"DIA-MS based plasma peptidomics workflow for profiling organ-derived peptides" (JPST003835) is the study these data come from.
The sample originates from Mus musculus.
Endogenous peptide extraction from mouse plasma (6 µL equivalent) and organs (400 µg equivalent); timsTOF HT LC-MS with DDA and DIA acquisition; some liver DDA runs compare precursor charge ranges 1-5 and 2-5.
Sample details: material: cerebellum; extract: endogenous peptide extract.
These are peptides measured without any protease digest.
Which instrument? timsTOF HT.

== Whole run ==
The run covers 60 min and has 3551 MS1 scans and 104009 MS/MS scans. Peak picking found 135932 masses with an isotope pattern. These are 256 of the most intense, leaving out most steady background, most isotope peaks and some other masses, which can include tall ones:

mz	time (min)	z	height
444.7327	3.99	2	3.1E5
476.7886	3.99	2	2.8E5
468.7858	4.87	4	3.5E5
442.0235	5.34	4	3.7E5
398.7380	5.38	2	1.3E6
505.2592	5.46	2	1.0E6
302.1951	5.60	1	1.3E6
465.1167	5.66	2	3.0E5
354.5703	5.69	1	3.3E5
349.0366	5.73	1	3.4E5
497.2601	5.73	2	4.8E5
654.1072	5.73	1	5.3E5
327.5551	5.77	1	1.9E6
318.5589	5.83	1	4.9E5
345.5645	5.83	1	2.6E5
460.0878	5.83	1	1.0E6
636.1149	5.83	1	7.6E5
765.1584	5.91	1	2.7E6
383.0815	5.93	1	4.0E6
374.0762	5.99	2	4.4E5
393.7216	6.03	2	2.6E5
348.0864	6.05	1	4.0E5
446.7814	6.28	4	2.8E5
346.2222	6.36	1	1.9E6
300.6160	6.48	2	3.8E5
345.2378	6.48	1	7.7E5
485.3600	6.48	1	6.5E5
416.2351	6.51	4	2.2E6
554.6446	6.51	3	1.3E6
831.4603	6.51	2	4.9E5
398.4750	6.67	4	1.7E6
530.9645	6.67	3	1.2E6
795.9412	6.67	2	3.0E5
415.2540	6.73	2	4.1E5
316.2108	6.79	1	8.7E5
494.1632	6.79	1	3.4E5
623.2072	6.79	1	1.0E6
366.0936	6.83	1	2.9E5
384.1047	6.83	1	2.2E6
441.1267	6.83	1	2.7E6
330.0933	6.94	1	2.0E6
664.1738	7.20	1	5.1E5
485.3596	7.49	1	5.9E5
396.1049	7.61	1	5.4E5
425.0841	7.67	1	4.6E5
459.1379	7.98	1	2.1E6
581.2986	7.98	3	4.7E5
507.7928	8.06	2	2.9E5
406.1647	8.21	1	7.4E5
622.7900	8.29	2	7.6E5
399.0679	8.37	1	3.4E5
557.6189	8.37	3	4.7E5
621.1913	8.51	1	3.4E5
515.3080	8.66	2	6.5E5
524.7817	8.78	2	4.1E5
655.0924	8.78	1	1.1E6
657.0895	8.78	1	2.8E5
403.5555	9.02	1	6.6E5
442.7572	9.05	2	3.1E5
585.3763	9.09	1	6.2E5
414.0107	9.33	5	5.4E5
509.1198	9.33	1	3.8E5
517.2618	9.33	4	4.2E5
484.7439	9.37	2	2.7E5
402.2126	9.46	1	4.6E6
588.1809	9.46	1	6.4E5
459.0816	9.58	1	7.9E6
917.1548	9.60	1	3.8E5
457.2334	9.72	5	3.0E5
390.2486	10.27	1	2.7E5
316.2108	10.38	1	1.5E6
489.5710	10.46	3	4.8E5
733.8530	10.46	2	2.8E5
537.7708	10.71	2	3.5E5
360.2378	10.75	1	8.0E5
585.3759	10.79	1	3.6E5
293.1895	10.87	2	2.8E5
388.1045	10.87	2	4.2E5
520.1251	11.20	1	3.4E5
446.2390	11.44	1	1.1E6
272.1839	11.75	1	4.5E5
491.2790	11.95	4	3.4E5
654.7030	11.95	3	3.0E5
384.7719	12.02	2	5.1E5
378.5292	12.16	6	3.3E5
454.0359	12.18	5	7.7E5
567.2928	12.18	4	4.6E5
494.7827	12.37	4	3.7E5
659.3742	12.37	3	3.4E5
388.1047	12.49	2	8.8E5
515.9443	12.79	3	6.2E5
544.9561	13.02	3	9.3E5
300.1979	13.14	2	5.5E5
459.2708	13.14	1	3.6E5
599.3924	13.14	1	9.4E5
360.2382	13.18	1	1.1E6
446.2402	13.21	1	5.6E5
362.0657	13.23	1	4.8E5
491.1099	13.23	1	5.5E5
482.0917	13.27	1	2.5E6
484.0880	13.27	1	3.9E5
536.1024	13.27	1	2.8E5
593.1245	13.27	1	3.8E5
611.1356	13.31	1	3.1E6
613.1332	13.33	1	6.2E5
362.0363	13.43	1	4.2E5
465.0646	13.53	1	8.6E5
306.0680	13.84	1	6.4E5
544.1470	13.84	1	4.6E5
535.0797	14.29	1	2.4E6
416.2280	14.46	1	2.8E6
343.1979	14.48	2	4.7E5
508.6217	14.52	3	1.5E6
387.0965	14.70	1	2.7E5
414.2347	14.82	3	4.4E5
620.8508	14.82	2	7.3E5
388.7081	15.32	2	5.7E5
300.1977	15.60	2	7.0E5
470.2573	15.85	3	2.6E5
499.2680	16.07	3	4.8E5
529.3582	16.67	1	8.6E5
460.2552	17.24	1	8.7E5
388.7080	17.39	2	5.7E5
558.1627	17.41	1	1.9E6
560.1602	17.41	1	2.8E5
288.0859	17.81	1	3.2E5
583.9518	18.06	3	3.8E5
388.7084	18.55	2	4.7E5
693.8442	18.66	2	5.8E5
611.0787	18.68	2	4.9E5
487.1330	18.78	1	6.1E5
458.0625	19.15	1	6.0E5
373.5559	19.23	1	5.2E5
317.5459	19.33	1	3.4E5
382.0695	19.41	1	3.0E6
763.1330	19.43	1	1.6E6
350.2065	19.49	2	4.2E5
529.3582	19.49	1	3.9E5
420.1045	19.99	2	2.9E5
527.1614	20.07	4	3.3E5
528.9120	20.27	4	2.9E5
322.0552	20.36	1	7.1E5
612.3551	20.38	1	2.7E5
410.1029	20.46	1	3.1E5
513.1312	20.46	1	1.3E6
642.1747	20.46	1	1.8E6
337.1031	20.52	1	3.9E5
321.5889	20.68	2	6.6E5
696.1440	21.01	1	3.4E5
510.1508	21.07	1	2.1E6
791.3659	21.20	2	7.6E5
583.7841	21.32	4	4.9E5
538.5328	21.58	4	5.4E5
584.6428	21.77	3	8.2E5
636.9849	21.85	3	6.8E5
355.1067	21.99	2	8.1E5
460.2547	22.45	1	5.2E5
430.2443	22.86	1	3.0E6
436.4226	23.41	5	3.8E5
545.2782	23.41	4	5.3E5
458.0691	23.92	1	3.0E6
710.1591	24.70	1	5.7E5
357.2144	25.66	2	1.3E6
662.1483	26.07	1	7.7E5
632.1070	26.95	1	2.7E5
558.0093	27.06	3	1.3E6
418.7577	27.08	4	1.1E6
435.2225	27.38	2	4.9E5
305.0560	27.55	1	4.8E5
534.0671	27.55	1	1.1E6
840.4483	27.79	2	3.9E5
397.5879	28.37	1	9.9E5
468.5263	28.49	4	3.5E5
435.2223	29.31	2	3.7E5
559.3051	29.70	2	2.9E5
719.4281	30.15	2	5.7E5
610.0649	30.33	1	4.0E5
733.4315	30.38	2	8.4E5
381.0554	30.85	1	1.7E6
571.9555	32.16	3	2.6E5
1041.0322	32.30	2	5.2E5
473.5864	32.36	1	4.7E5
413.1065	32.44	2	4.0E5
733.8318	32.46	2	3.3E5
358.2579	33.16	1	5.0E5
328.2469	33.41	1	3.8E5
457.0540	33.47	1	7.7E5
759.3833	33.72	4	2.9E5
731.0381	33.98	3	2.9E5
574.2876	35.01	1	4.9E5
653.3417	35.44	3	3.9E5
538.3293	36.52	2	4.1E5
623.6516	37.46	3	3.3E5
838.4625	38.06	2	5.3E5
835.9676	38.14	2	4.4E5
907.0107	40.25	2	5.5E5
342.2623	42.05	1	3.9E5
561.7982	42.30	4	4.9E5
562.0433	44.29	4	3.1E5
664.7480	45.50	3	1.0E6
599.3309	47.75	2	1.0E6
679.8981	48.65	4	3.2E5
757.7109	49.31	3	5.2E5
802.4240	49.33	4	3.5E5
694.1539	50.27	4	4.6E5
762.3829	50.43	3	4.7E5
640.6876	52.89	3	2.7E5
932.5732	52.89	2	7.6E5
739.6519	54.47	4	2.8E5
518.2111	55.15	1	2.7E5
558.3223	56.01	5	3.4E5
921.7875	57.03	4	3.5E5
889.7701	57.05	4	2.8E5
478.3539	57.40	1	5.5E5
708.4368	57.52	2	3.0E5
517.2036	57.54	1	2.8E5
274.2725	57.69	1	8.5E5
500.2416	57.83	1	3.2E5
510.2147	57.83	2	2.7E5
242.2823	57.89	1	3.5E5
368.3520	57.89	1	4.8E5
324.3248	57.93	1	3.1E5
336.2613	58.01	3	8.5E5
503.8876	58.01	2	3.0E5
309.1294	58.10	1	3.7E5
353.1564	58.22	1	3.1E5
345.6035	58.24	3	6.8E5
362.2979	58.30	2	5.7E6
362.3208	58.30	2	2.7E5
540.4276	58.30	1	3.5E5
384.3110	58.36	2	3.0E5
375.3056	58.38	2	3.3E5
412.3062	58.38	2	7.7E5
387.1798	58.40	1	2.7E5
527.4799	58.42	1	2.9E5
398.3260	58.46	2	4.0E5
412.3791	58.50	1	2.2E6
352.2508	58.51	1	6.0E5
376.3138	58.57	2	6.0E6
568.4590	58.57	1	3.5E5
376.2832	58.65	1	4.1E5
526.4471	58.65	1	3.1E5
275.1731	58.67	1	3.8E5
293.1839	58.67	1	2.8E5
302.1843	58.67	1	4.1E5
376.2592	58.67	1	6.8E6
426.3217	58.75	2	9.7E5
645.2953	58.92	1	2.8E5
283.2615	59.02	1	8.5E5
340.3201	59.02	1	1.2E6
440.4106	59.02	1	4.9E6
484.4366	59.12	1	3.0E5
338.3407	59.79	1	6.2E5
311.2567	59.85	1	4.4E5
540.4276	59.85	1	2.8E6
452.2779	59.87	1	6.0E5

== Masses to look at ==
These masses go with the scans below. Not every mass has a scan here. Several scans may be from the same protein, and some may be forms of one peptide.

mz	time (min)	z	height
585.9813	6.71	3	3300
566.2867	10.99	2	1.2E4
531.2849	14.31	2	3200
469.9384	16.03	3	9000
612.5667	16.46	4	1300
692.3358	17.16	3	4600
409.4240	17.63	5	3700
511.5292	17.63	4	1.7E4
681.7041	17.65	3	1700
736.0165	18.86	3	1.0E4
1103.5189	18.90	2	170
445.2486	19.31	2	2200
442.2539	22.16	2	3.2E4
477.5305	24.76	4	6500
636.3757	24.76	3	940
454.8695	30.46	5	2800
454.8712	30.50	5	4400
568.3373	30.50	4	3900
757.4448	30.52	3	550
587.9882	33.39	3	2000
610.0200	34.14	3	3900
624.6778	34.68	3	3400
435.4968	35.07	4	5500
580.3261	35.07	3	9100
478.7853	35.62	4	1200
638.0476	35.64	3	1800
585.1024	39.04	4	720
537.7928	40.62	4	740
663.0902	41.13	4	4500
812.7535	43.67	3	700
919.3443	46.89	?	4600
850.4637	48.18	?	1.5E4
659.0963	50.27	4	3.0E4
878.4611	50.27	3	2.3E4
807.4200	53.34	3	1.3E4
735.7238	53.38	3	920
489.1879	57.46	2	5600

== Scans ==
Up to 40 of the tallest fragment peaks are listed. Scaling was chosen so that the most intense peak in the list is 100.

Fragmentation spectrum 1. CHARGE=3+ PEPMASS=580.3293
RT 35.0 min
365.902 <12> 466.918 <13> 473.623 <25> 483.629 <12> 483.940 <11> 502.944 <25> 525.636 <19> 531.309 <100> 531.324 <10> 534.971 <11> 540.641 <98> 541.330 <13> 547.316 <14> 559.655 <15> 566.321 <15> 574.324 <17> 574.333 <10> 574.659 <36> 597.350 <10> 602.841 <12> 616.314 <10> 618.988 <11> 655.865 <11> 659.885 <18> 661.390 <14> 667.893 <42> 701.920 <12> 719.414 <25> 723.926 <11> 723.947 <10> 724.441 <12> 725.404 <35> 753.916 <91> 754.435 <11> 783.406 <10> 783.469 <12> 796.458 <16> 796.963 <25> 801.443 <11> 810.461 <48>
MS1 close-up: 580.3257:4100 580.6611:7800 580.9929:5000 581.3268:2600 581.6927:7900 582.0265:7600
Fragment assignments: 574.32 (precursor-H2O 3+); 602.84 (b9-NH3 2+); 667.89 (b10 2+); 719.41 (y12 2+); 725.40 (b11 2+); 753.92 (b12 2+); 783.47 (y13 2+); 810.46 (b13 2+)
Assignment: [Acetyl]-MKKFNFRKVLDGLT
Assignment confidence: probable
Protein: Syntaxin-binding protein 5-like (Stxbp5l, Q5DQR4)

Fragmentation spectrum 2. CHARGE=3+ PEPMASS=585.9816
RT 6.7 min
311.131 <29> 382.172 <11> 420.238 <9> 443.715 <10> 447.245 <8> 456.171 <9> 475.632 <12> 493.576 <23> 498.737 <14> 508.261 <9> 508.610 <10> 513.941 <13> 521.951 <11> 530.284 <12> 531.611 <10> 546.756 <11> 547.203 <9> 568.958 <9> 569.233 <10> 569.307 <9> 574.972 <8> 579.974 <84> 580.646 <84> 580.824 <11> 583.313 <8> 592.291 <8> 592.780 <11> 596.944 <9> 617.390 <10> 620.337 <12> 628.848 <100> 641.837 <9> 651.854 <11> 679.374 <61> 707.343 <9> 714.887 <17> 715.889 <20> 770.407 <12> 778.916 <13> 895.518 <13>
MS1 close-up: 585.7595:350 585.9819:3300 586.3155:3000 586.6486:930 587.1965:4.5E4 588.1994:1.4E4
Fragment assignments: 311.13 (b3-NH3); 382.17 (b4-NH3); 579.97 (precursor-H2O 3+); 620.34 (y10-NH3 2+); 628.85 (y10 2+); 679.37 (y11 2+); 707.34 (b7-H2O); 714.89 (y12 2+); 770.41 (y13-NH3 2+); 778.92 (y13 2+)
Assignment: QAQATPQHQQQHLLK
Assignment confidence: probable
Protein: AP2-associated protein kinase 1 (Aak1, Q3UHJ0)

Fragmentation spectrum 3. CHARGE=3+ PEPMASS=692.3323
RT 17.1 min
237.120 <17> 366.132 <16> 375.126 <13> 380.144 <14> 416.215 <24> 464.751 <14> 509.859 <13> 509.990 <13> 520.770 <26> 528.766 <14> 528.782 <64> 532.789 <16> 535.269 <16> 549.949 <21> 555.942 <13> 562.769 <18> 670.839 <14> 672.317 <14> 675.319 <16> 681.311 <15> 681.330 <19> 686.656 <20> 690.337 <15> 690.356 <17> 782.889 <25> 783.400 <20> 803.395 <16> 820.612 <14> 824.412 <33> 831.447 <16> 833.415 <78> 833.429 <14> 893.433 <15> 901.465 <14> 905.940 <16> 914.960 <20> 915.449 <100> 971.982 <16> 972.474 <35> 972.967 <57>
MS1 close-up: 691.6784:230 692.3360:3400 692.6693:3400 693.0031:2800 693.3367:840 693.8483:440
Fragment assignments: 416.22 (b7 2+); 464.75 (b8 2+); 528.78 (b9 2+); 686.66 (precursor-NH3 3+); 690.36 (b12 2+); 782.89 (b14 2+); 824.41 (b15-H2O 2+); 831.45 (b7); 833.42 (b15 2+); 905.94 (b16-H2O 2+); 914.96 (b16 2+); 971.98 (b17 2+)
Assignment: SKENMKLPQPPEGQTYNN
Assignment confidence: probable
Protein: Ubiquitin-conjugating enzyme E2 variant 2 (Ube2v2, Q9D2M8)

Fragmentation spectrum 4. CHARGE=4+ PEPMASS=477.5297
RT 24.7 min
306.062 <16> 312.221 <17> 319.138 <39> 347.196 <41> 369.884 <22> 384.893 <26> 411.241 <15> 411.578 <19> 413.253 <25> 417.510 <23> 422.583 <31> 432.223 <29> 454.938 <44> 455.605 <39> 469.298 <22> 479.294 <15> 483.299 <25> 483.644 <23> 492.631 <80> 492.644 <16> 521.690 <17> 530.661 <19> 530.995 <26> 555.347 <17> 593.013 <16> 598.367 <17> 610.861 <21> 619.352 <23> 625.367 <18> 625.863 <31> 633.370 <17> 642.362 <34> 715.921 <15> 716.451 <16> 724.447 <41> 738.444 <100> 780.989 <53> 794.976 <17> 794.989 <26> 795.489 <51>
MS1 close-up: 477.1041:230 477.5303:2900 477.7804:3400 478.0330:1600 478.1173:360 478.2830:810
Fragment assignments: 319.14 (y2); 347.20 (b8 3+); 384.89 (b9 3+); 422.58 (b10 3+); 432.22 (y3); 454.94 (b11 3+); 492.63 (b12 3+); 633.37 (b10 2+); 642.36 (y5); 738.44 (b12 2+); 794.99 (b13 2+)
Assignment: [Acetyl]-AEARKRRELLPLIYH
Assignment confidence: probable
Protein: Treacle protein (Tcof1, O08784)

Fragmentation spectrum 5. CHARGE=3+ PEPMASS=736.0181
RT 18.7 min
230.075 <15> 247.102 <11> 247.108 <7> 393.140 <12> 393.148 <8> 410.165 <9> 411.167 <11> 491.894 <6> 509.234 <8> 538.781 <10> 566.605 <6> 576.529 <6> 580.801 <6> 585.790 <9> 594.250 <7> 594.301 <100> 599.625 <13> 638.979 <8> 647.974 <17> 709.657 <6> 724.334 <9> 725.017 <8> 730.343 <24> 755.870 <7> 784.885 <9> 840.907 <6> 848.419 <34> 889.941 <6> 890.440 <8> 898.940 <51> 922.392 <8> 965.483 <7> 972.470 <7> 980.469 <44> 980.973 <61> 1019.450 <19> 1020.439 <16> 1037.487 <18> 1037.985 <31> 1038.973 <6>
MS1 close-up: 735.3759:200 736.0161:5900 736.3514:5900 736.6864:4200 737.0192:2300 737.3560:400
Relative to scan 3, this peptide measures about 131.06 Da heavier. Moved by the same mass, divided by the ion's charge: that scan's b9 2+ to 594.30 (b10 2+ here), b12 2+ to 755.87 (b13 2+ here), b14 2+ to 848.42 (b15 2+ here), b15 2+ to 898.94 (b16 2+ here), b16 2+ to 980.47 (b17 2+ here).
Fragment assignments: 230.08 (y2-NH3); 247.10 (y2); 393.14 (y3-NH3); 410.17 (y3); 509.23 (int. PPEGQ); 585.79 (b10-NH3 2+); 594.30 (b10 2+); 730.34 (precursor-NH3 3+); 755.87 (b13 2+); 848.42 (b15 2+); 889.94 (b16-H2O 2+); 890.44 (b16-NH3 2+); 898.94 (b16 2+); 922.39 (y8); 980.47 (b17 2+); 980.97 (b17 2+ iso1); 1019.45 (y9); 1037.49 (b18 2+); 1037.99 (y18 2+)
Assignment: MSKENMKLPQPPEGQTYNN
Assignment confidence: probable
Protein: Ubiquitin-conjugating enzyme E2 variant 2 (Ube2v2, Q9D2M8)

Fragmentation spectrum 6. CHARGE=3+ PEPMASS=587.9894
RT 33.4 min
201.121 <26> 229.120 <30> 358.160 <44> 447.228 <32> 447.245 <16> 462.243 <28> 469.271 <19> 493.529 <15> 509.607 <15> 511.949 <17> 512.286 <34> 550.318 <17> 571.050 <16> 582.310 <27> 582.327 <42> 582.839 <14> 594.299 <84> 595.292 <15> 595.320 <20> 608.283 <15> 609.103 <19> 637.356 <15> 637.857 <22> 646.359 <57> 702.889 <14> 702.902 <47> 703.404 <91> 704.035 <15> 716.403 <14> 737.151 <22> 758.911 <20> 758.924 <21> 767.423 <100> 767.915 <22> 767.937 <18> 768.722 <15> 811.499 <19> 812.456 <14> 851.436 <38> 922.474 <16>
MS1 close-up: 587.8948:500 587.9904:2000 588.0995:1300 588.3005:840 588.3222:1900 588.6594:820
Fragment assignments: 201.12 (a2); 229.12 (b2); 358.16 (b3); 447.23 (y4); 511.95 (y13 3+); 582.31 (precursor-NH3 3+); 582.33 (y10 2+); 594.30 (y5); 637.36 (y11-H2O 2+); 637.86 (y11-H2O 2+ iso1); 646.36 (y11 2+); 702.90 (y12 2+); 758.91 (y13-NH3 2+); 767.42 (y13 2+); 851.44 (y7); 922.47 (y8)
Assignment: DLELQKIAEKFSQRG
Assignment confidence: confident
Protein: Secretogranin-1 (Chgb, P16014)

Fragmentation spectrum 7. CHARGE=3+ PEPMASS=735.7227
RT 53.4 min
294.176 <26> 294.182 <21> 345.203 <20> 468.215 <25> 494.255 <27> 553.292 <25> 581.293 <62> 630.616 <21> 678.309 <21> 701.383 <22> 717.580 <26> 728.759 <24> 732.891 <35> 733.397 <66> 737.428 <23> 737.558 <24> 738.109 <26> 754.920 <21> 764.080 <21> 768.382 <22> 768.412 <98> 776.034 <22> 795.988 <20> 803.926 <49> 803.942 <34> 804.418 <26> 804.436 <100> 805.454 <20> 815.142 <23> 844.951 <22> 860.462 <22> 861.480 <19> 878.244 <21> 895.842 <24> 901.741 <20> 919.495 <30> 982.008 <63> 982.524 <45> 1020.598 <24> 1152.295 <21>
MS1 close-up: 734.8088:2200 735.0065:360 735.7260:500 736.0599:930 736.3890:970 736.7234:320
Fragment assignments: 294.18 (y2); 468.22 (b4-H2O); 494.26 (y4); 581.29 (b5-H2O); 732.89 (y12 2+); 768.41 (y13 2+); 803.93 (y14 2+); 860.46 (y15 2+); 982.01 (y17 2+)
Assignment: ELENLAAMDLELQKIAEKF
Assignment confidence: probable
Protein: Secretogranin-1 (Chgb, P16014)

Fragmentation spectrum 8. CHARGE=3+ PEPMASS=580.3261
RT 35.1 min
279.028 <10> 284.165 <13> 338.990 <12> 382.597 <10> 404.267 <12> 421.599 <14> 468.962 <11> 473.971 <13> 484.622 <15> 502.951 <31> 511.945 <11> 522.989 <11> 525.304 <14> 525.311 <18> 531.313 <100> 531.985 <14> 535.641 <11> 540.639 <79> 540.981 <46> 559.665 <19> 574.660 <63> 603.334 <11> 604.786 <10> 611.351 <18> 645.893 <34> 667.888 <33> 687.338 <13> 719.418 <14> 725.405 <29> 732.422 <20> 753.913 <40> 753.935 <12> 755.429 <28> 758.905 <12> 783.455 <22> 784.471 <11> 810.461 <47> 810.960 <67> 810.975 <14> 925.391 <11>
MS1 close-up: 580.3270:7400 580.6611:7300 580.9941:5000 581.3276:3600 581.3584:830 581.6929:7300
Same precursor as scan 1 and at about the same time. The peaks in common include that scan's b10 2+, b11 2+, b12 2+, b13 2+, y12 2+ and y13 2+.
Fragment assignments: 404.27 (int. KKF); 574.66 (precursor-NH3 3+); 611.35 (b9 2+); 667.89 (b10 2+); 719.42 (y12 2+); 725.41 (b11 2+); 753.91 (b12 2+); 783.46 (y13 2+); 810.46 (b13 2+); 810.96 (b13 2+ iso1)
Assignment: [Acetyl]-MKKFNFRKVLDGLT
Assignment confidence: confident
Protein: Syntaxin-binding protein 5-like (Stxbp5l, Q5DQR4)

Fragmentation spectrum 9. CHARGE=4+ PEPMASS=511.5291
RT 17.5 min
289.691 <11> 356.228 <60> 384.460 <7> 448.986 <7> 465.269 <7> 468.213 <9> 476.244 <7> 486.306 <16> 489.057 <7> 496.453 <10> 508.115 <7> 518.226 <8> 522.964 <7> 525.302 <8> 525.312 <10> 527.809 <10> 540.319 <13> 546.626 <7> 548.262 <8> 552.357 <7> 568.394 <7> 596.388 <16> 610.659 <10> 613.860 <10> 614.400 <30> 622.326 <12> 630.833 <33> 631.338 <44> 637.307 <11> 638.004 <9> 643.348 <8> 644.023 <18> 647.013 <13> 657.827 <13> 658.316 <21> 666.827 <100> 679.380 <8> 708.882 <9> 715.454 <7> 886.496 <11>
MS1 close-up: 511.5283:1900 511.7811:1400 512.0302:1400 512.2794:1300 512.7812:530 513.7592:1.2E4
Fragment assignments: 356.23 (y6 2+); 486.31 (y4); 540.32 (y9 2+); 596.39 (y5-H2O); 610.66 (y15 3+); 613.86 (y10 2+); 614.40 (y5); 643.35 (b16 3+); 657.83 (b11-H2O 2+); 658.32 (b11-NH3 2+); 666.83 (b11 2+); 679.38 (y11 2+)
Assignment: NVRQTSMFPRDPKRLTP
Assignment confidence: confident
Protein: Aspartate--tRNA ligase, cytoplasmic (Dars1, Q922B2)

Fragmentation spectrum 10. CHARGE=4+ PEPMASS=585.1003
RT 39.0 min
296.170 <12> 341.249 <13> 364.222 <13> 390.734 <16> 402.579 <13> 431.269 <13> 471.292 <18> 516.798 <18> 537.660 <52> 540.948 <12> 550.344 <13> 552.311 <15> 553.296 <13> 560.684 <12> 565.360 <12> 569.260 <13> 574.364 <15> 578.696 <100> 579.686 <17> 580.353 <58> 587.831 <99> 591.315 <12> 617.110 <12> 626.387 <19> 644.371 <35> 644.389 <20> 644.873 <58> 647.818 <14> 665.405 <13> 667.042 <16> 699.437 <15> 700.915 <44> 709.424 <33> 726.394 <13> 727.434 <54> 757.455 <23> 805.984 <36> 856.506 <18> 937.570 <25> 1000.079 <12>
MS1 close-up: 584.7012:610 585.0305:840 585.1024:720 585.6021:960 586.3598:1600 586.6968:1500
Fragment assignments: 364.22 (b7 2+); 516.80 (y9 2+); 537.66 (y15 3+); 552.31 (y10 2+); 587.83 (y11 2+); 591.32 (y5); 626.39 (b6); 644.37 (y12 2+); 699.44 (a7); 700.92 (y13 2+); 709.42 (b7-H2O); 727.43 (b7); 757.46 (y14 2+); 805.98 (y15 2+); 856.51 (y16 2+); 937.57 (b9); 1000.08 (y19 2+)
Assignment: KPLSSLTPLIIAAKEAIKNSSR
Assignment confidence: probable
Protein: Serine/threonine-protein kinase PAK 3 (Pak3, Q61036)

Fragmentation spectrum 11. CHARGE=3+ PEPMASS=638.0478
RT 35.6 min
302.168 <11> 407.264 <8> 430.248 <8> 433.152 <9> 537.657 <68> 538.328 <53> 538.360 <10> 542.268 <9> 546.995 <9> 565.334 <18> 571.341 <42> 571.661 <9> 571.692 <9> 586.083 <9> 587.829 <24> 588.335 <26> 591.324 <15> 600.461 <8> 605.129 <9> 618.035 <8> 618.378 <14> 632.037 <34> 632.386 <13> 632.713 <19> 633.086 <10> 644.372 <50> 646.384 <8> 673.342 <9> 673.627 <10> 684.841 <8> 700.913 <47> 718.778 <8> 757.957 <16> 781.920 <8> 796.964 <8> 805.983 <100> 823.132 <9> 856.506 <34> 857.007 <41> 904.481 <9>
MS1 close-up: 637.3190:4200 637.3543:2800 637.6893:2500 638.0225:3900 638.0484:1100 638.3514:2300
Against scan 10, this peptide measures about 425.25 Da lighter. Recurring here: scan 10's y5, y11 2+, y12 2+, y13 2+, y15 2+, y15 3+ and y16 2+.
Fragment assignments: 302.17 (b3); 537.66 (y15 3+); 571.34 (y16 3+); 587.83 (y11 2+); 588.34 (y11 2+ iso1); 591.32 (y5); 632.04 (precursor-H2O 3+); 644.37 (y12 2+); 700.91 (y13 2+); 805.98 (y15 2+); 856.51 (y16 2+); 857.01 (y16 2+ iso1); 904.48 (y8)
Assignment: SLTPLIIAAKEAIKNSSR
Assignment confidence: probable
Protein: Serine/threonine-protein kinase PAK 3 (Pak3, Q61036)

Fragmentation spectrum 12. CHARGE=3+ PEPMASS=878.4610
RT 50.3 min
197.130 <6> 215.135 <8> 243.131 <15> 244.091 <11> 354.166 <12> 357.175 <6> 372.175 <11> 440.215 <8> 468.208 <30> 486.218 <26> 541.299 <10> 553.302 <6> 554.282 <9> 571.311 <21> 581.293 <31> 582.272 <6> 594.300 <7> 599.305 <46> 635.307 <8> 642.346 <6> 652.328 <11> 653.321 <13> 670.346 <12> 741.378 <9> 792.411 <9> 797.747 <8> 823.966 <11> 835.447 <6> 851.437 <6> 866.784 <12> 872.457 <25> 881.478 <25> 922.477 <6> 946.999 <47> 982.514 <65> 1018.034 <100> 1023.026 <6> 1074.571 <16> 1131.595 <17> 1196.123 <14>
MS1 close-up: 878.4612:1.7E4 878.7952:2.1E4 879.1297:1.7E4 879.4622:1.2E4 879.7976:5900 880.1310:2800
Compared with scan 7, this peptide measures about 428.21 Da heavier. Moved by the same mass, divided by the ion's charge: that scan's y4 to 922.48 (y8 here), y12 2+ to 947.00 (y16 2+ here), y13 2+ to 982.51 (y17 2+ here), y14 2+ to 1018.03 (y18 2+ here), y15 2+ to 1074.57 (y19 2+ here).
Fragment assignments: 215.14 (a2); 243.13 (b2); 244.09 (int. EN); 354.17 (b3-H2O); 357.18 (int. LEN); 372.18 (b3); 468.21 (b4-H2O); 486.22 (b4); 571.31 (a5); 581.29 (b5-H2O); 582.27 (b5-NH3); 594.30 (y5); 599.31 (b5); 642.35 (a6); 652.33 (b6-H2O); 653.32 (b6-NH3); 670.35 (b6); 741.38 (b7); 797.75 (y21 3+); 823.97 (y14 2+); 835.45 (y22 3+); 851.44 (y7); 872.46 (precursor-H2O 3+); 881.48 (y15 2+); 922.48 (y8); 947.00 (y16 2+); 982.51 (y17 2+); 1018.03 (y18 2+); 1074.57 (y19 2+); 1131.60 (y20 2+); 1196.12 (y21 2+)
Assignment: ELENLAAMDLELQKIAEKFSQRG
Assignment confidence: confident
Protein: Secretogranin-1 (Chgb, P16014)

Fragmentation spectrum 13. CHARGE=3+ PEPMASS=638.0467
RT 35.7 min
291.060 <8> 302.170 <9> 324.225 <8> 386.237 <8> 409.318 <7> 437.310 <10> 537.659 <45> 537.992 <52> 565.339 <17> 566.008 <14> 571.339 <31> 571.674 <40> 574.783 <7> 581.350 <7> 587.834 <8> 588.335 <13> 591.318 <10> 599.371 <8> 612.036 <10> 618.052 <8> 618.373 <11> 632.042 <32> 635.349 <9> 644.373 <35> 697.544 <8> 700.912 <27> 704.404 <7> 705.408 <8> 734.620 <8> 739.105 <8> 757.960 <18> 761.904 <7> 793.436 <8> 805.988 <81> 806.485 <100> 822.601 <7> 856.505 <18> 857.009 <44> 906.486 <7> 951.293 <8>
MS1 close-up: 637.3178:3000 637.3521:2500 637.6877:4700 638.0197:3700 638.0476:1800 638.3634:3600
The same precursor as scan 11 and at about the same time. Recurring here: scan 11's y5, y11 2+, y12 2+, y13 2+, y15 2+, y15 3+, y16 2+ and y16 3+.
Fragment assignments: 302.17 (b3); 324.23 (int. PLI); 437.31 (int. PLII); 537.66 (y15 3+); 537.99 (y15 3+ iso1); 571.34 (y16 3+); 571.67 (y16 3+ iso1); 587.83 (y11 2+); 591.32 (y5); 632.04 (precursor-H2O 3+); 644.37 (y12 2+); 700.91 (y13 2+); 704.40 (y6); 805.99 (y15 2+); 806.49 (y15 2+ iso1); 856.51 (y16 2+)
Assignment: SLTPLIIAAKEAIKNSSR
Assignment confidence: probable
Protein: Serine/threonine-protein kinase PAK 3 (Pak3, Q61036)

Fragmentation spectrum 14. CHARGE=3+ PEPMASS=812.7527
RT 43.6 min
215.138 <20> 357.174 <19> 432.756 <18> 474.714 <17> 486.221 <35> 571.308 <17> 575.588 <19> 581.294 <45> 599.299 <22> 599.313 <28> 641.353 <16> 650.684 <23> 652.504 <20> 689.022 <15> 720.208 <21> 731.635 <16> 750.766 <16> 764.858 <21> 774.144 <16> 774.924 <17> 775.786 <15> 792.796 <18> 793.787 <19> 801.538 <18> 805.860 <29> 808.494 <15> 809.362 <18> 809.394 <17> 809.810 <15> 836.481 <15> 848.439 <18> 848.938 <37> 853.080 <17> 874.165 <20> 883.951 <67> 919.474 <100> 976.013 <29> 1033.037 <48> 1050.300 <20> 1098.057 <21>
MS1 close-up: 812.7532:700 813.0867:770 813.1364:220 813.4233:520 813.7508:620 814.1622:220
Compared with scan 12, this peptide measures about 197.12 Da lighter. The peaks in common include scan 12's b4 and b5. Shifted by that mass, divided by the ion's charge: scan 12's y16 2+ to 848.44 (y14 2+ here), y17 2+ to 883.95 (y15 2+ here), y18 2+ to 919.47 (y16 2+ here), y19 2+ to 976.01 (y17 2+ here), y20 2+ to 1033.04 (y18 2+ here).
Fragment assignments: 215.14 (a2); 486.22 (b4); 571.31 (a5); 581.29 (b5-H2O); 599.30 (b5); 774.92 (y13 2+); 848.44 (y14 2+); 848.94 (y14 2+ iso1); 883.95 (y15 2+); 919.47 (y16 2+); 976.01 (y17 2+); 1033.04 (y18 2+)
Assignment: ELENLAAM[Oxidation]DLELQKIAEKFSQ
Assignment confidence: probable
Protein: Secretogranin-1 (Chgb, P16014)

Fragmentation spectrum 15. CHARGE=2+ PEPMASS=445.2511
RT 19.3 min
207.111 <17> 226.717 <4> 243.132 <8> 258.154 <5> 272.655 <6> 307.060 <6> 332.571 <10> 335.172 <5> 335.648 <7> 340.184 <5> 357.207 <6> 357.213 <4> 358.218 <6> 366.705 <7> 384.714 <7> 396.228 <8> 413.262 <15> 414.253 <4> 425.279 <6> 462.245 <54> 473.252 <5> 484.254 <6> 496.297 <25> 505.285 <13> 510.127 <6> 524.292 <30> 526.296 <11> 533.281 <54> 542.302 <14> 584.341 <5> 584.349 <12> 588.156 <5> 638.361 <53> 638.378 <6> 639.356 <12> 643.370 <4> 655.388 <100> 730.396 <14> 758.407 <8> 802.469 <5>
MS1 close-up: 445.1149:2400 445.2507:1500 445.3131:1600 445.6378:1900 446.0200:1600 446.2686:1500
Fragment assignments: 207.11 (a2); 243.13 (y2-NH3); 340.18 (y3-NH3); 357.21 (y3); 462.25 (b4); 505.29 (a5); 533.28 (b5); 584.35 (y5); 638.36 (y6-NH3); 655.39 (y6); 730.40 (a7); 758.41 (b7); 802.47 (y7)
Assignment: SFARAPQL
Assignment confidence: confident
Protein: Secretogranin-1 (Chgb, P16014)

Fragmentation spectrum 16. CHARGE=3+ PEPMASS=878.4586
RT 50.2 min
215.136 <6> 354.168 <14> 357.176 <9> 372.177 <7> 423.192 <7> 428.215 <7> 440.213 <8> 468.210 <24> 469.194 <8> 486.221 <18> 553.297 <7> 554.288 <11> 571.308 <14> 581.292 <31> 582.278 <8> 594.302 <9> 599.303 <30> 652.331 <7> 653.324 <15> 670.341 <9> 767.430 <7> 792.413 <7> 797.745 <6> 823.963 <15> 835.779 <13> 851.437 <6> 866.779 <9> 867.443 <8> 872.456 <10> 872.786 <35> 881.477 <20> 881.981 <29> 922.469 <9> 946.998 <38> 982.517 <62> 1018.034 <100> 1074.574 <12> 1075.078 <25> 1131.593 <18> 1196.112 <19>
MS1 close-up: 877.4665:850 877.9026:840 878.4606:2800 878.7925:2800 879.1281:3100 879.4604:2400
The same precursor as scan 12 and at about the same time. The peaks in common include scan 12's y15 2+, y16 2+, y17 2+, y18 2+, y19 2+, y20 2+, y21 2+ and y21 3+.
Fragment assignments: 215.14 (a2); 354.17 (b3-H2O); 357.18 (int. LEN); 372.18 (b3); 428.22 (int. ENLA); 468.21 (b4-H2O); 469.19 (b4-NH3); 486.22 (b4); 571.31 (a5); 581.29 (b5-H2O); 582.28 (b5-NH3); 594.30 (y5); 599.30 (b5); 652.33 (b6-H2O); 670.34 (b6); 767.43 (y13 2+); 797.75 (y21 3+); 823.96 (y14 2+); 851.44 (y7); 872.46 (precursor-H2O 3+); 872.79 (precursor-NH3 3+); 881.48 (y15 2+); 881.98 (y15 2+ iso1); 922.47 (y8); 947.00 (y16 2+); 982.52 (y17 2+); 1018.03 (y18 2+); 1074.57 (y19 2+); 1075.08 (y19 2+ iso1); 1131.59 (y20 2+); 1196.11 (y21 2+)
Assignment: ELENLAAMDLELQKIAEKFSQRG
Assignment confidence: confident
Protein: Secretogranin-1 (Chgb, P16014)

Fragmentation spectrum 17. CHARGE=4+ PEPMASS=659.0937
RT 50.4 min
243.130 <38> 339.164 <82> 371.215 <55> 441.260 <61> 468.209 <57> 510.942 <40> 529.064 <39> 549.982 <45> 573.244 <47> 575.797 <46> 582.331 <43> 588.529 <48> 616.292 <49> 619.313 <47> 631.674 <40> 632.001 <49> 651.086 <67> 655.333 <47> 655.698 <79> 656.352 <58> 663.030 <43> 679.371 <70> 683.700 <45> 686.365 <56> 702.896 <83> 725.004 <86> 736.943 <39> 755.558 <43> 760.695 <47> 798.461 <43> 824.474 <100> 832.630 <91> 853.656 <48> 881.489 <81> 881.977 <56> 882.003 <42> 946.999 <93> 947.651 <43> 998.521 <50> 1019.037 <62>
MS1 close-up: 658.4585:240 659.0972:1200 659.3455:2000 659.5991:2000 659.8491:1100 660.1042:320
The same neutral mass as scan 12, in a different charge state and at about the same time. Shared peaks include that scan's b2, y15 2+ and y16 2+.
Fragment assignments: 243.13 (b2); 468.21 (b4-H2O); 582.33 (y10 2+); 631.67 (y16 3+); 702.90 (y12 2+); 881.49 (y15 2+); 947.00 (y16 2+)
Assignment: ELENLAAMDLELQKIAEKFSQRG
Assignment confidence: possible
Protein: Secretogranin-1 (Chgb, P16014), if the peptide is right

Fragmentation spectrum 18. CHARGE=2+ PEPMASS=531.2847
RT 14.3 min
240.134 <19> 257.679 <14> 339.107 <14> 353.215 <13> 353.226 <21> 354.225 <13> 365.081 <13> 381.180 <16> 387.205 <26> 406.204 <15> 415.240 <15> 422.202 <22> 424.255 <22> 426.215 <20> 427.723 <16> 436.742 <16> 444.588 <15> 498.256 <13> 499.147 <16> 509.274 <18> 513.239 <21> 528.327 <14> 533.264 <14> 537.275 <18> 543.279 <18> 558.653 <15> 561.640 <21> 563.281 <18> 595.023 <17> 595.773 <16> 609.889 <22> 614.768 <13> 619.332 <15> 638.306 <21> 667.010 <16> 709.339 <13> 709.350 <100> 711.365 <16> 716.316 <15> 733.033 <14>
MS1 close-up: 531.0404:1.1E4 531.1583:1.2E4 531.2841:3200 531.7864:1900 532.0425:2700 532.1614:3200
Fragment assignments: 240.13 (b2); 353.22 (b3); 381.18 (y3); 424.26 (b4); 509.27 (y4); 638.31 (y5); 709.35 (y6)
Assignment: [Gln->pyro-Glu]-QKIAEKFSQ
Assignment confidence: probable
Protein: Secretogranin-1 (Chgb, P16014)

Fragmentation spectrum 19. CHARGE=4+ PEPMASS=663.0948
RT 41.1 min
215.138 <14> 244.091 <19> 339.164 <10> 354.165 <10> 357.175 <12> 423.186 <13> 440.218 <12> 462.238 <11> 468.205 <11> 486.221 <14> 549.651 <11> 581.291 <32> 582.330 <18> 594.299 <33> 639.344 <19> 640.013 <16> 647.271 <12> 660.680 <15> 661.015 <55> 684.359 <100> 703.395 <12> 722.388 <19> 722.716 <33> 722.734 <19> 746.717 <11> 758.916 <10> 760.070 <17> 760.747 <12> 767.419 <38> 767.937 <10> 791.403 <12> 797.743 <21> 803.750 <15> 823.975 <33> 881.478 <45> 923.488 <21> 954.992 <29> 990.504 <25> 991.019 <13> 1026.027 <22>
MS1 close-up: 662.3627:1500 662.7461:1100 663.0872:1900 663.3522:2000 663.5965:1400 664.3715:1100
Compared with scan 12, this peptide measures about 15.99 Da heavier. The peaks in common include that scan's b4, y5, y14 2+ and y15 2+. Shifted by that mass, divided by the ion's charge: that scan's y16 2+ to 954.99, y17 2+ to 990.50, y18 2+ to 1026.03.
Fragment assignments: 215.14 (a2); 244.09 (int. EN); 339.16 (int. LEN-H2O); 354.17 (b3-H2O); 357.18 (int. LEN); 468.21 (b4-H2O); 486.22 (b4); 549.65 (y14 3+); 581.29 (b5-H2O); 582.33 (y10 2+); 594.30 (y5); 660.68 (y17 3+); 684.36 (y18 3+); 722.39 (y6); 758.92 (y13-NH3 2+); 760.07 (y20 3+); 767.42 (y13 2+); 823.98 (y14 2+); 881.48 (y15 2+); 954.99 (y16 2+); 990.50 (y17 2+); 1026.03 (y18 2+)
Assignment: ELENLAAM[Oxidation]DLELQKIAEKFSQRG
Assignment confidence: confident
Protein: Secretogranin-1 (Chgb, P16014)

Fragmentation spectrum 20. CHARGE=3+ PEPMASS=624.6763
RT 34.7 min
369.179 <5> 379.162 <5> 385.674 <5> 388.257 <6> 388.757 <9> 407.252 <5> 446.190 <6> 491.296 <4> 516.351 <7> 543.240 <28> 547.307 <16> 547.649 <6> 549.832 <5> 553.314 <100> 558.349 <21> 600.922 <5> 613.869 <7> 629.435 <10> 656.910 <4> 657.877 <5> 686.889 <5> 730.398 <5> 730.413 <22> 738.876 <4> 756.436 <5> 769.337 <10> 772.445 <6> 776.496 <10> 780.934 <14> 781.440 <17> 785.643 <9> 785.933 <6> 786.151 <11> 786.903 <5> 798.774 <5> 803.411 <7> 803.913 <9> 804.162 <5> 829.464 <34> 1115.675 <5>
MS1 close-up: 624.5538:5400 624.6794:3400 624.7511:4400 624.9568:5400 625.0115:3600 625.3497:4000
Fragment assignments: 388.26 (y3); 388.76 (y6 2+); 446.19 (int. TSEQ); 516.35 (y4); 543.24 (int. PTSEQ); 549.83 (y9-NH3 2+); 553.31 (y14 3+); 558.35 (y9 2+); 613.87 (y10-NH3 2+); 629.44 (y5); 686.89 (y11 2+); 730.41 (y12 2+); 776.50 (y6); 780.93 (y13 2+); 781.44 (y13 2+ iso1); 829.46 (y14 2+); 1115.68 (y9)
Assignment: DVPTSEQPELFLKKLQ
Assignment confidence: confident
Protein: Serine/threonine-protein phosphatase 2A 56 kDa regulatory subunit epsilon isoform (Ppp2r5e, Q61151)

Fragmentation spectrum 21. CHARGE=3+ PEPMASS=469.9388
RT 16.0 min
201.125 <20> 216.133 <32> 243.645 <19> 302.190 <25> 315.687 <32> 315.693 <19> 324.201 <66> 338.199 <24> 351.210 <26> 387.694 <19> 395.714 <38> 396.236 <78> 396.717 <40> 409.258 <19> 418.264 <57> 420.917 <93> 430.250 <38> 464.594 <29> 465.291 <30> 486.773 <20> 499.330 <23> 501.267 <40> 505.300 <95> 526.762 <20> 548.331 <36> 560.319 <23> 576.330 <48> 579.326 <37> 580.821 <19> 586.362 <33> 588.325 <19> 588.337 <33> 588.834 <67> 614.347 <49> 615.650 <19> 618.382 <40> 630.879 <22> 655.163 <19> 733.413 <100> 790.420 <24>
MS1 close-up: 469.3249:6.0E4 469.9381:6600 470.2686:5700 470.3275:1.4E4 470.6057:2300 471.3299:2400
Fragment assignments: 201.13 (y4-NH3 2+); 338.20 (b5 2+); 395.71 (b6 2+); 418.26 (y4); 430.25 (b3-H2O); 486.77 (b8-H2O 2+); 505.30 (y5); 548.33 (a4); 576.33 (b4); 579.33 (b10-H2O 2+); 588.33 (b10 2+); 618.38 (y6); 733.41 (y7); 790.42 (b6)
Assignment: RKYQVDLSKGLT
Assignment confidence: confident
Protein: Sodium/potassium-transporting ATPase subunit alpha-2 (Atp1a2, Q6PIE5)

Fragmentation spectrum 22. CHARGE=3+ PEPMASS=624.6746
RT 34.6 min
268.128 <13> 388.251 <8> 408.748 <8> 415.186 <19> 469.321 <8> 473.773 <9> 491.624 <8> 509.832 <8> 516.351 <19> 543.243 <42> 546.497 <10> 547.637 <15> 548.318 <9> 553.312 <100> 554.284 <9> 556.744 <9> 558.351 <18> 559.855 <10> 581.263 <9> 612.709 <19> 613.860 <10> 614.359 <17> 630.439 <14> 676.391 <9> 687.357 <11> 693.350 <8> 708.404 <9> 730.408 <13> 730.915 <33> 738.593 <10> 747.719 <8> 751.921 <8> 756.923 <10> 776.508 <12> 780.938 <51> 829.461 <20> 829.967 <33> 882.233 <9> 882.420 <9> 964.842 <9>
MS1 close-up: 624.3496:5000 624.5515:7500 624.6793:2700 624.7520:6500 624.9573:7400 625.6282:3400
Same precursor as scan 20 and at about the same time. Shared peaks include scan 20's y3, y4, y6, y9 2+, y12 2+, y13 2+, y14 2+ and y14 3+.
Fragment assignments: 388.25 (y3); 415.19 (int. PTSE); 516.35 (y4); 543.24 (int. PTSEQ); 553.31 (y14 3+); 558.35 (y9 2+); 613.86 (y10-NH3 2+); 730.41 (y12 2+); 776.51 (y6); 780.94 (y13 2+); 829.46 (y14 2+); 829.97 (y14 2+ iso1)
Assignment: DVPTSEQPELFLKKLQ
Assignment confidence: probable
Protein: Serine/threonine-protein phosphatase 2A 56 kDa regulatory subunit epsilon isoform (Ppp2r5e, Q61151)

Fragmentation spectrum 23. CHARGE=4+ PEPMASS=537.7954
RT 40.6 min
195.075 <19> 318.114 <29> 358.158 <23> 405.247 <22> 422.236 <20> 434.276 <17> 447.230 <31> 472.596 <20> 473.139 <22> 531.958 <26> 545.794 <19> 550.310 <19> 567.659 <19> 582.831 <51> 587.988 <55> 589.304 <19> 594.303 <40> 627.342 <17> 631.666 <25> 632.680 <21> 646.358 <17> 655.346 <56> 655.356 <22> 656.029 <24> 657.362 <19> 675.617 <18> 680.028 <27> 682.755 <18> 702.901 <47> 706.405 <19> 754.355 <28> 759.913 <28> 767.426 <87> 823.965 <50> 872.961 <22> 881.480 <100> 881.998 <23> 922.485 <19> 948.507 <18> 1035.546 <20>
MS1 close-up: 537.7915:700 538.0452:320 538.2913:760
Against scan 6, the neutral mass is about 386.21 Da heavier. Recurring here: scan 6's y4, y5, y8, y11 2+, y12 2+ and y13 2+.
Fragment assignments: 318.11 (int. AMD); 358.16 (int. DLE); 447.23 (y4); 587.99 (y15 3+); 594.30 (y5); 631.67 (y16 3+); 646.36 (y11 2+); 655.35 (y17 3+); 702.90 (y12 2+); 767.43 (y13 2+); 823.97 (y14 2+); 872.96 (y15-NH3 2+); 881.48 (y15 2+); 922.49 (y8); 1035.55 (y9)
Assignment: LAAMDLELQKIAEKFSQRG
Assignment confidence: confident
Protein: Secretogranin-1 (Chgb, P16014)

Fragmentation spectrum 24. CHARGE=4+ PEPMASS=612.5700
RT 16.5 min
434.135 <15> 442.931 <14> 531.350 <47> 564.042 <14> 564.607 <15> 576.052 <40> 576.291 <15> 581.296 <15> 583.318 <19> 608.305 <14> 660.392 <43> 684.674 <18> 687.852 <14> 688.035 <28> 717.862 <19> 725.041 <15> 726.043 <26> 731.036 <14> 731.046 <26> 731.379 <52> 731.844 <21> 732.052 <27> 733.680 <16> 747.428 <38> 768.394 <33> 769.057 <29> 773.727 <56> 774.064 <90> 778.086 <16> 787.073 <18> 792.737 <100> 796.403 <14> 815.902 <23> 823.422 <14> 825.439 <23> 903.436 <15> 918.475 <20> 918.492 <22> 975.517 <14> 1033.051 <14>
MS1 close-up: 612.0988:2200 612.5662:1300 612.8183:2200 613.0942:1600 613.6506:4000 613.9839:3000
Fragment assignments: 531.35 (y5); 583.32 (y17 3+); 608.31 (precursor-NH3 4+); 660.39 (y6); 688.04 (y20 3+); 731.05 (y21 3+); 731.38 (y21 3+ iso1); 747.43 (y7); 773.73 (y22 3+); 774.06 (y22 3+ iso1); 792.74 (y23 3+)
Assignment: AGQENISVSKRDTAGDASESALLK
Assignment confidence: probable
Protein: Sodium/potassium-transporting ATPase subunit alpha-2 (Atp1a2, Q6PIE5)

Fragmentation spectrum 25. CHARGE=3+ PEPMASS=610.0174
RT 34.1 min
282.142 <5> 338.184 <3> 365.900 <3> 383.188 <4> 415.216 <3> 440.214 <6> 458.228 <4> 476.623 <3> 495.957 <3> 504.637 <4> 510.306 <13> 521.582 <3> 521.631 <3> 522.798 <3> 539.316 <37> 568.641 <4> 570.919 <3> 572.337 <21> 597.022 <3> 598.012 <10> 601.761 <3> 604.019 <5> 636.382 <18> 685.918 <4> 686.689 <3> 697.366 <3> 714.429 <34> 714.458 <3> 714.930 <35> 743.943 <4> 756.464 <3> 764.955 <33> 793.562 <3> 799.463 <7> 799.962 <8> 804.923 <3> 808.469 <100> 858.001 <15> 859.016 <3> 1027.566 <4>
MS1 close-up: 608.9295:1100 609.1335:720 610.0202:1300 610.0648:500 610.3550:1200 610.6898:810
Fragment assignments: 282.14 (b3-H2O); 383.19 (b4-H2O); 440.21 (b5-H2O); 458.23 (b5); 510.31 (b10-H2O 2+); 522.80 (y8 2+); 539.32 (y14 3+); 572.34 (y9 2+); 604.02 (precursor-H2O 3+); 636.38 (y10 2+); 685.92 (y11 2+); 714.43 (y12 2+); 714.93 (y12 2+ iso1); 764.96 (y13 2+); 799.46 (y14-H2O 2+); 799.96 (y14-NH3 2+); 808.47 (y14 2+); 858.00 (y15 2+); 1027.57 (y8-NH3)
Assignment: [Acetyl]-AVSTGVKVPRNFRLLE
Assignment confidence: confident
Protein: Ubiquitin-conjugating enzyme E2 variant 2 (Ube2v2, Q9D2M8)

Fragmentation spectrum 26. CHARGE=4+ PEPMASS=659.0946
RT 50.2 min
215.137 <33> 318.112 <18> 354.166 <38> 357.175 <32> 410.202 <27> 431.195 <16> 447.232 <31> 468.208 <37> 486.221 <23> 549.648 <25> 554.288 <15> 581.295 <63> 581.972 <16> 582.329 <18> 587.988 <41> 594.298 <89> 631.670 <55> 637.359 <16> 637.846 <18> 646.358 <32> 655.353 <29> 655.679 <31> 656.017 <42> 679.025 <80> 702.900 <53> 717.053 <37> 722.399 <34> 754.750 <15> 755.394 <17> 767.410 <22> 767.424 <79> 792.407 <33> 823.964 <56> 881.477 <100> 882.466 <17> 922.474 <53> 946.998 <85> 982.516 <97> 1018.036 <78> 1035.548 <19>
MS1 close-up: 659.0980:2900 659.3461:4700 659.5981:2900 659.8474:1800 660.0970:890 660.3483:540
The same neutral mass as scan 16, in a different charge state and at about the same time. The peaks in common include that scan's y5, y8, y13 2+, y14 2+, y15 2+, y16 2+, y17 2+ and y18 2+.
Fragment assignments: 215.14 (a2); 318.11 (int. AMD); 354.17 (b3-H2O); 357.18 (int. LEN); 431.20 (int. AMDL); 447.23 (y4); 468.21 (b4-H2O); 486.22 (b4); 549.65 (y14 3+); 581.30 (b5-H2O); 582.33 (y10 2+); 587.99 (y15 3+); 594.30 (y5); 631.67 (y16 3+); 637.36 (y11-H2O 2+); 637.85 (y11-NH3 2+); 646.36 (y11 2+); 655.35 (y17 3+); 679.03 (y18 3+); 702.90 (y12 2+); 722.40 (y6); 767.42 (y13 2+); 823.96 (y14 2+); 881.48 (y15 2+); 922.47 (y8); 947.00 (y16 2+); 982.52 (y17 2+); 1018.04 (y18 2+); 1035.55 (y9)
Assignment: ELENLAAMDLELQKIAEKFSQRG
Assignment confidence: confident
Protein: Secretogranin-1 (Chgb, P16014)

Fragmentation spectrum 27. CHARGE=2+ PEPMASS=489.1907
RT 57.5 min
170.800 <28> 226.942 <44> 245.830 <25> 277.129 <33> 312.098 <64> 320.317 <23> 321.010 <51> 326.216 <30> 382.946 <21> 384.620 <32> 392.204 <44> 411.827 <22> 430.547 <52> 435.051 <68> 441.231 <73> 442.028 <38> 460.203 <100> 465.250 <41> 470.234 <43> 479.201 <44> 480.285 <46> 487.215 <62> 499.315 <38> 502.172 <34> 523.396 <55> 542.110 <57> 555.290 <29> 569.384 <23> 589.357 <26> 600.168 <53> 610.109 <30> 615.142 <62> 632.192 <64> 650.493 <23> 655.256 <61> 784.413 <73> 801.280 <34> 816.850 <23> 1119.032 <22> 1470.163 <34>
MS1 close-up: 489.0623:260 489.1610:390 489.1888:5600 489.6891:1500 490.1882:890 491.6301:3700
Fragment assignments: nothing assigned
Assignment: unassigned

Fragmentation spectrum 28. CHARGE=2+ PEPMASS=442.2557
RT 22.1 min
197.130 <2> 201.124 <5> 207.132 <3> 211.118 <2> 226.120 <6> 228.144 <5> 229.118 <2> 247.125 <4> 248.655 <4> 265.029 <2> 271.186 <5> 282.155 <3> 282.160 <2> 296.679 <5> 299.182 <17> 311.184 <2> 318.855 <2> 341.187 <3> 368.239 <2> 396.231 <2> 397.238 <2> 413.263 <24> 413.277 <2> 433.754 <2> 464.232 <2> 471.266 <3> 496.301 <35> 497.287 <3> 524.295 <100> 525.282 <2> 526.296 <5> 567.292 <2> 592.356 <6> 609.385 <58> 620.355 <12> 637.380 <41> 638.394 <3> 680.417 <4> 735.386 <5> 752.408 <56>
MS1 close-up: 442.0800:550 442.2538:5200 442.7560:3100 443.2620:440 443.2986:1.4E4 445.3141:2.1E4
Fragment assignments: 211.12 (b2-NH3); 226.12 (int. PQ); 228.14 (b2); 229.12 (y2-H2O); 247.13 (y2); 271.19 (a3); 282.16 (b3-NH3); 299.18 (b3); 368.24 (a4); 396.23 (b4); 496.30 (a5); 524.30 (b5); 609.39 (a6); 620.36 (b6-NH3); 637.38 (b6); 735.39 (b7-NH3); 752.41 (b7)
Assignment: ARAPQLDL
Assignment confidence: confident
Protein: Secretogranin-1 (Chgb, P16014)

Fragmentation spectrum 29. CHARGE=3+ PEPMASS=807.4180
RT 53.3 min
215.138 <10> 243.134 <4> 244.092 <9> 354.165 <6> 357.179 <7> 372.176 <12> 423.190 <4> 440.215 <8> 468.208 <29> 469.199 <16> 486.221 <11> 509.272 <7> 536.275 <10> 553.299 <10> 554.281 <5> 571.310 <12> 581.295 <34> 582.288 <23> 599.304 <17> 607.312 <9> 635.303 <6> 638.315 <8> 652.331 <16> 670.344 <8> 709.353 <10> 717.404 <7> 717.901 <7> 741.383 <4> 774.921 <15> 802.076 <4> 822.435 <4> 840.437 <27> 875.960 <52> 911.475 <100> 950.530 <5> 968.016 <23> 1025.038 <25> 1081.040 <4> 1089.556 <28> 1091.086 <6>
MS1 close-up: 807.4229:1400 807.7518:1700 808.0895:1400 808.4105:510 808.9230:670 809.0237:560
Relative to scan 14, the neutral mass is about 16.00 Da lighter. The peaks in common include that scan's b4, b5 and y13 2+. Moved by the same mass, divided by the ion's charge: scan 14's y14 2+ to 840.44, y15 2+ to 875.96, y16 2+ to 911.48, y17 2+ to 968.02, y18 2+ to 1025.04.
Fragment assignments: 215.14 (a2); 243.13 (b2); 244.09 (int. EN); 354.17 (b3-H2O); 357.18 (int. LEN); 372.18 (b3); 468.21 (b4-H2O); 486.22 (b4); 509.27 (y4); 571.31 (a5); 581.30 (b5-H2O); 599.30 (b5); 638.32 (y5); 652.33 (b6-H2O); 670.34 (b6); 709.35 (y6); 717.40 (y12 2+); 717.90 (y12 2+ iso1); 741.38 (b7); 774.92 (y13 2+); 822.44 (y7); 840.44 (y14 2+); 875.96 (y15 2+); 911.48 (y16 2+); 950.53 (y8); 968.02 (y17 2+); 1025.04 (y18 2+); 1081.04 (y19-NH3 2+); 1089.56 (y19 2+)
Assignment: ELENLAAMDLELQKIAEKFSQ
Assignment confidence: confident
Protein: Secretogranin-1 (Chgb, P16014)

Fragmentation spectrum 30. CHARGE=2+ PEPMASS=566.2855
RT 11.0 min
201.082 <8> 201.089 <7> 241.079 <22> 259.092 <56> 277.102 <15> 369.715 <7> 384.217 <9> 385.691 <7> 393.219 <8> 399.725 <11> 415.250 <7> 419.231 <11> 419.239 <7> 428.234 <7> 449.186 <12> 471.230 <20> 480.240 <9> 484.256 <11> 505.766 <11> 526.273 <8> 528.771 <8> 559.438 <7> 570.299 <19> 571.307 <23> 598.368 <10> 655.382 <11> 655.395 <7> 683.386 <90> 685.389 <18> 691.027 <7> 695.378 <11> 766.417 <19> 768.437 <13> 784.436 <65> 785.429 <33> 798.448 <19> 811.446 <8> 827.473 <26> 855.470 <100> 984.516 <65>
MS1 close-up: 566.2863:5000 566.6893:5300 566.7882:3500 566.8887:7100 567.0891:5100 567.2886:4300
Fragment assignments: 259.09 (y2-H2O); 277.10 (y2); 419.23 (b8-H2O 2+); 428.23 (b8 2+); 449.19 (y4); 471.23 (b4); 570.30 (b5); 683.39 (b6); 766.42 (b7-H2O); 784.44 (b7); 827.47 (a8); 855.47 (b8); 984.52 (b9)
Assignment: ADQRVLTAEE
Assignment confidence: confident
Protein: Secretogranin-1 (Chgb, P16014)

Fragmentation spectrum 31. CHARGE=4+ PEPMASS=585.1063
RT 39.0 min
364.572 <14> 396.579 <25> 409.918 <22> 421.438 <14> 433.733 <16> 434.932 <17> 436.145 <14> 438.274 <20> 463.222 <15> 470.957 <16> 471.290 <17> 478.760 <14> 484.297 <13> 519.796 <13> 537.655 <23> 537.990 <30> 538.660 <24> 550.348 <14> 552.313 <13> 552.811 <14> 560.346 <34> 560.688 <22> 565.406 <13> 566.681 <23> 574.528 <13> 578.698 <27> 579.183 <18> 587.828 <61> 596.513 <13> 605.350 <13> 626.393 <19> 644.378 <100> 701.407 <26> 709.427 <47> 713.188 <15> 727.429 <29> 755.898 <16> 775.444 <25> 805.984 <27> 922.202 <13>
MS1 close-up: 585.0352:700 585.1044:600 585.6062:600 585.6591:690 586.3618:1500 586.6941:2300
The same precursor as scan 10 and at about the same time. Recurring here: scan 10's b6, b7, y10 2+, y11 2+, y12 2+, y15 2+ and y15 3+.
Fragment assignments: 463.22 (y4); 537.66 (y15 3+); 537.99 (y15 3+ iso1); 552.31 (y10 2+); 552.81 (y10 2+ iso1); 587.83 (y11 2+); 626.39 (b6); 644.38 (y12 2+); 709.43 (b7-H2O); 727.43 (b7); 775.44 (y7); 805.98 (y15 2+)
Assignment: KPLSSLTPLIIAAKEAIKNSSR
Assignment confidence: probable
Protein: Serine/threonine-protein kinase PAK 3 (Pak3, Q61036)

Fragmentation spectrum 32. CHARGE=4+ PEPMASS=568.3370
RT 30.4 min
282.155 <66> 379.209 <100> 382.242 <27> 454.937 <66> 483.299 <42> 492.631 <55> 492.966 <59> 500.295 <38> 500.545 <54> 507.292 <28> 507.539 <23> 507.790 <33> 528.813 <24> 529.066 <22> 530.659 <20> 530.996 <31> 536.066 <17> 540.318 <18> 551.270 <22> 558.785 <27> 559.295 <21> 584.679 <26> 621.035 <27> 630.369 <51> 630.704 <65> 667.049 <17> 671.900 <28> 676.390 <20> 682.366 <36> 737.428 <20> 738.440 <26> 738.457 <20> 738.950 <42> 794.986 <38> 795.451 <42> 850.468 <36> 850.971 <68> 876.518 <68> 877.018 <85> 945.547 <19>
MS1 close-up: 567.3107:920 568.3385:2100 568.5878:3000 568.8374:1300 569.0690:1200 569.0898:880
Relative to scan 4, this peptide measures about 363.23 Da heavier. Shared peaks include scan 4's b11 3+, b12 2+, b12 3+ and b13 2+. Moved by the same mass: that scan's y2 to 682.37 (y5 here), y3 to 795.45 (y6 here).
Fragment assignments: 382.24 (y3); 454.94 (b11 3+); 492.63 (b12 3+); 492.97 (b12 3+ iso1); 551.27 (int. IYHH); 584.68 (b14 3+); 630.37 (b15 3+); 630.70 (b15 3+ iso1); 671.90 (y11-H2O 2+); 682.37 (y5); 738.44 (b12 2+); 794.99 (b13 2+); 795.45 (y6); 876.52 (b14 2+); 877.02 (b14 2+ iso1)
Assignment: [Acetyl]-AEARKRRELLPLIYHHLL
Assignment confidence: probable
Protein: Treacle protein (Tcof1, O08784)

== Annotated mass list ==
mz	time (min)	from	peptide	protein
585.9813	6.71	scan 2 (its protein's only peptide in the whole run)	QAQATPQHQQQHLLK	Aak1 (rests on one peptide)
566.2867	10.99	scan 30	ADQRVLTAEE	Chgb
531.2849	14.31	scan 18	[Gln->pyro-Glu]-QKIAEKFSQ	Chgb
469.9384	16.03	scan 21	RKYQVDLSKGLT	Atp1a2
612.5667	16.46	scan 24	AGQENISVSKRDTAGDASESALLK	Atp1a2
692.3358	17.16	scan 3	SKENMKLPQPPEGQTYNN	Ube2v2
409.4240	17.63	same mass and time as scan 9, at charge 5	NVRQTSMFPRDPKRLTP	Dars1
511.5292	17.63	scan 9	NVRQTSMFPRDPKRLTP	Dars1
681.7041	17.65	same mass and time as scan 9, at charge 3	NVRQTSMFPRDPKRLTP	Dars1
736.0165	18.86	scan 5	MSKENMKLPQPPEGQTYNN	Ube2v2
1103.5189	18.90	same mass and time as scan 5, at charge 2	MSKENMKLPQPPEGQTYNN	Ube2v2
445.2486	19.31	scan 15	SFARAPQL	Chgb
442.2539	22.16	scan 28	ARAPQLDL	Chgb
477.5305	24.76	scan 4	[Acetyl]-AEARKRRELLPLIYH	Tcof1
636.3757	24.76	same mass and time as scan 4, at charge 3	[Acetyl]-AEARKRRELLPLIYH	Tcof1
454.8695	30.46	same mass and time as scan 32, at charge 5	[Acetyl]-AEARKRRELLPLIYHHLL	Tcof1
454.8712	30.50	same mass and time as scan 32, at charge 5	[Acetyl]-AEARKRRELLPLIYHHLL	Tcof1
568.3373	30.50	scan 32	[Acetyl]-AEARKRRELLPLIYHHLL	Tcof1
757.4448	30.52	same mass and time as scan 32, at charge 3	[Acetyl]-AEARKRRELLPLIYHHLL	Tcof1
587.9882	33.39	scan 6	DLELQKIAEKFSQRG	Chgb
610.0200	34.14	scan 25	[Acetyl]-AVSTGVKVPRNFRLLE	Ube2v2
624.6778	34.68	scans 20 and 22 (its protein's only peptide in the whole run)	DVPTSEQPELFLKKLQ	Ppp2r5e (rests on one peptide)
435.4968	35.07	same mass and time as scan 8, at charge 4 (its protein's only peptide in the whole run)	[Acetyl]-MKKFNFRKVLDGLT	Stxbp5l (rests on one peptide)
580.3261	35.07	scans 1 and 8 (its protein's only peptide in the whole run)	[Acetyl]-MKKFNFRKVLDGLT	Stxbp5l (rests on one peptide)
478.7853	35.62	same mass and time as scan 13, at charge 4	SLTPLIIAAKEAIKNSSR	Pak3
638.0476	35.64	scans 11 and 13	SLTPLIIAAKEAIKNSSR	Pak3
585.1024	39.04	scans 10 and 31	KPLSSLTPLIIAAKEAIKNSSR	Pak3
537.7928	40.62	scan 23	LAAMDLELQKIAEKFSQRG	Chgb
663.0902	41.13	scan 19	ELENLAAM[Oxidation]DLELQKIAEKFSQRG	Chgb
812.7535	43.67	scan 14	ELENLAAM[Oxidation]DLELQKIAEKFSQ	Chgb
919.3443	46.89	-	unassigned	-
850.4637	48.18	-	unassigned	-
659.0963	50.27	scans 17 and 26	ELENLAAMDLELQKIAEKFSQRG	Chgb
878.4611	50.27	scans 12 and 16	ELENLAAMDLELQKIAEKFSQRG	Chgb
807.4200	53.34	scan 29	ELENLAAMDLELQKIAEKFSQ	Chgb
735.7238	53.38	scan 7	ELENLAAMDLELQKIAEKF	Chgb
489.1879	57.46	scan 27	unassigned	-

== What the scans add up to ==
- Scans 3, 5 and 25: 3 peptides of Ubiquitin-conjugating enzyme E2 variant 2 (Ube2v2, Q9D2M8). These scans cover residues 2-17 and 127-145 of its 145 residues.
- Scans 4 and 32: 2 peptides of Treacle protein (Tcof1, O08784). These scans cover residues 2-19 of its 1320 residues.
- Scans 6, 7, 12, 14, 15, 16, 18, 19, 23, 26, 28, 29 and 30: 9 peptides of Secretogranin-1 (Chgb, P16014). These scans cover residues 588-597, 643-652 and 655-677 of its 677 residues. Scan 17 may belong here too.
- Scans 10, 11, 13 and 31: 2 peptides of Serine/threonine-protein kinase PAK 3 (Pak3, Q61036). These scans cover residues 538-559 of its 559 residues.
- Scans 21 and 24: 2 peptides of Sodium/potassium-transporting ATPase subunit alpha-2 (Atp1a2, Q6PIE5). These scans cover residues 51-62 and 433-456 of its 1020 residues.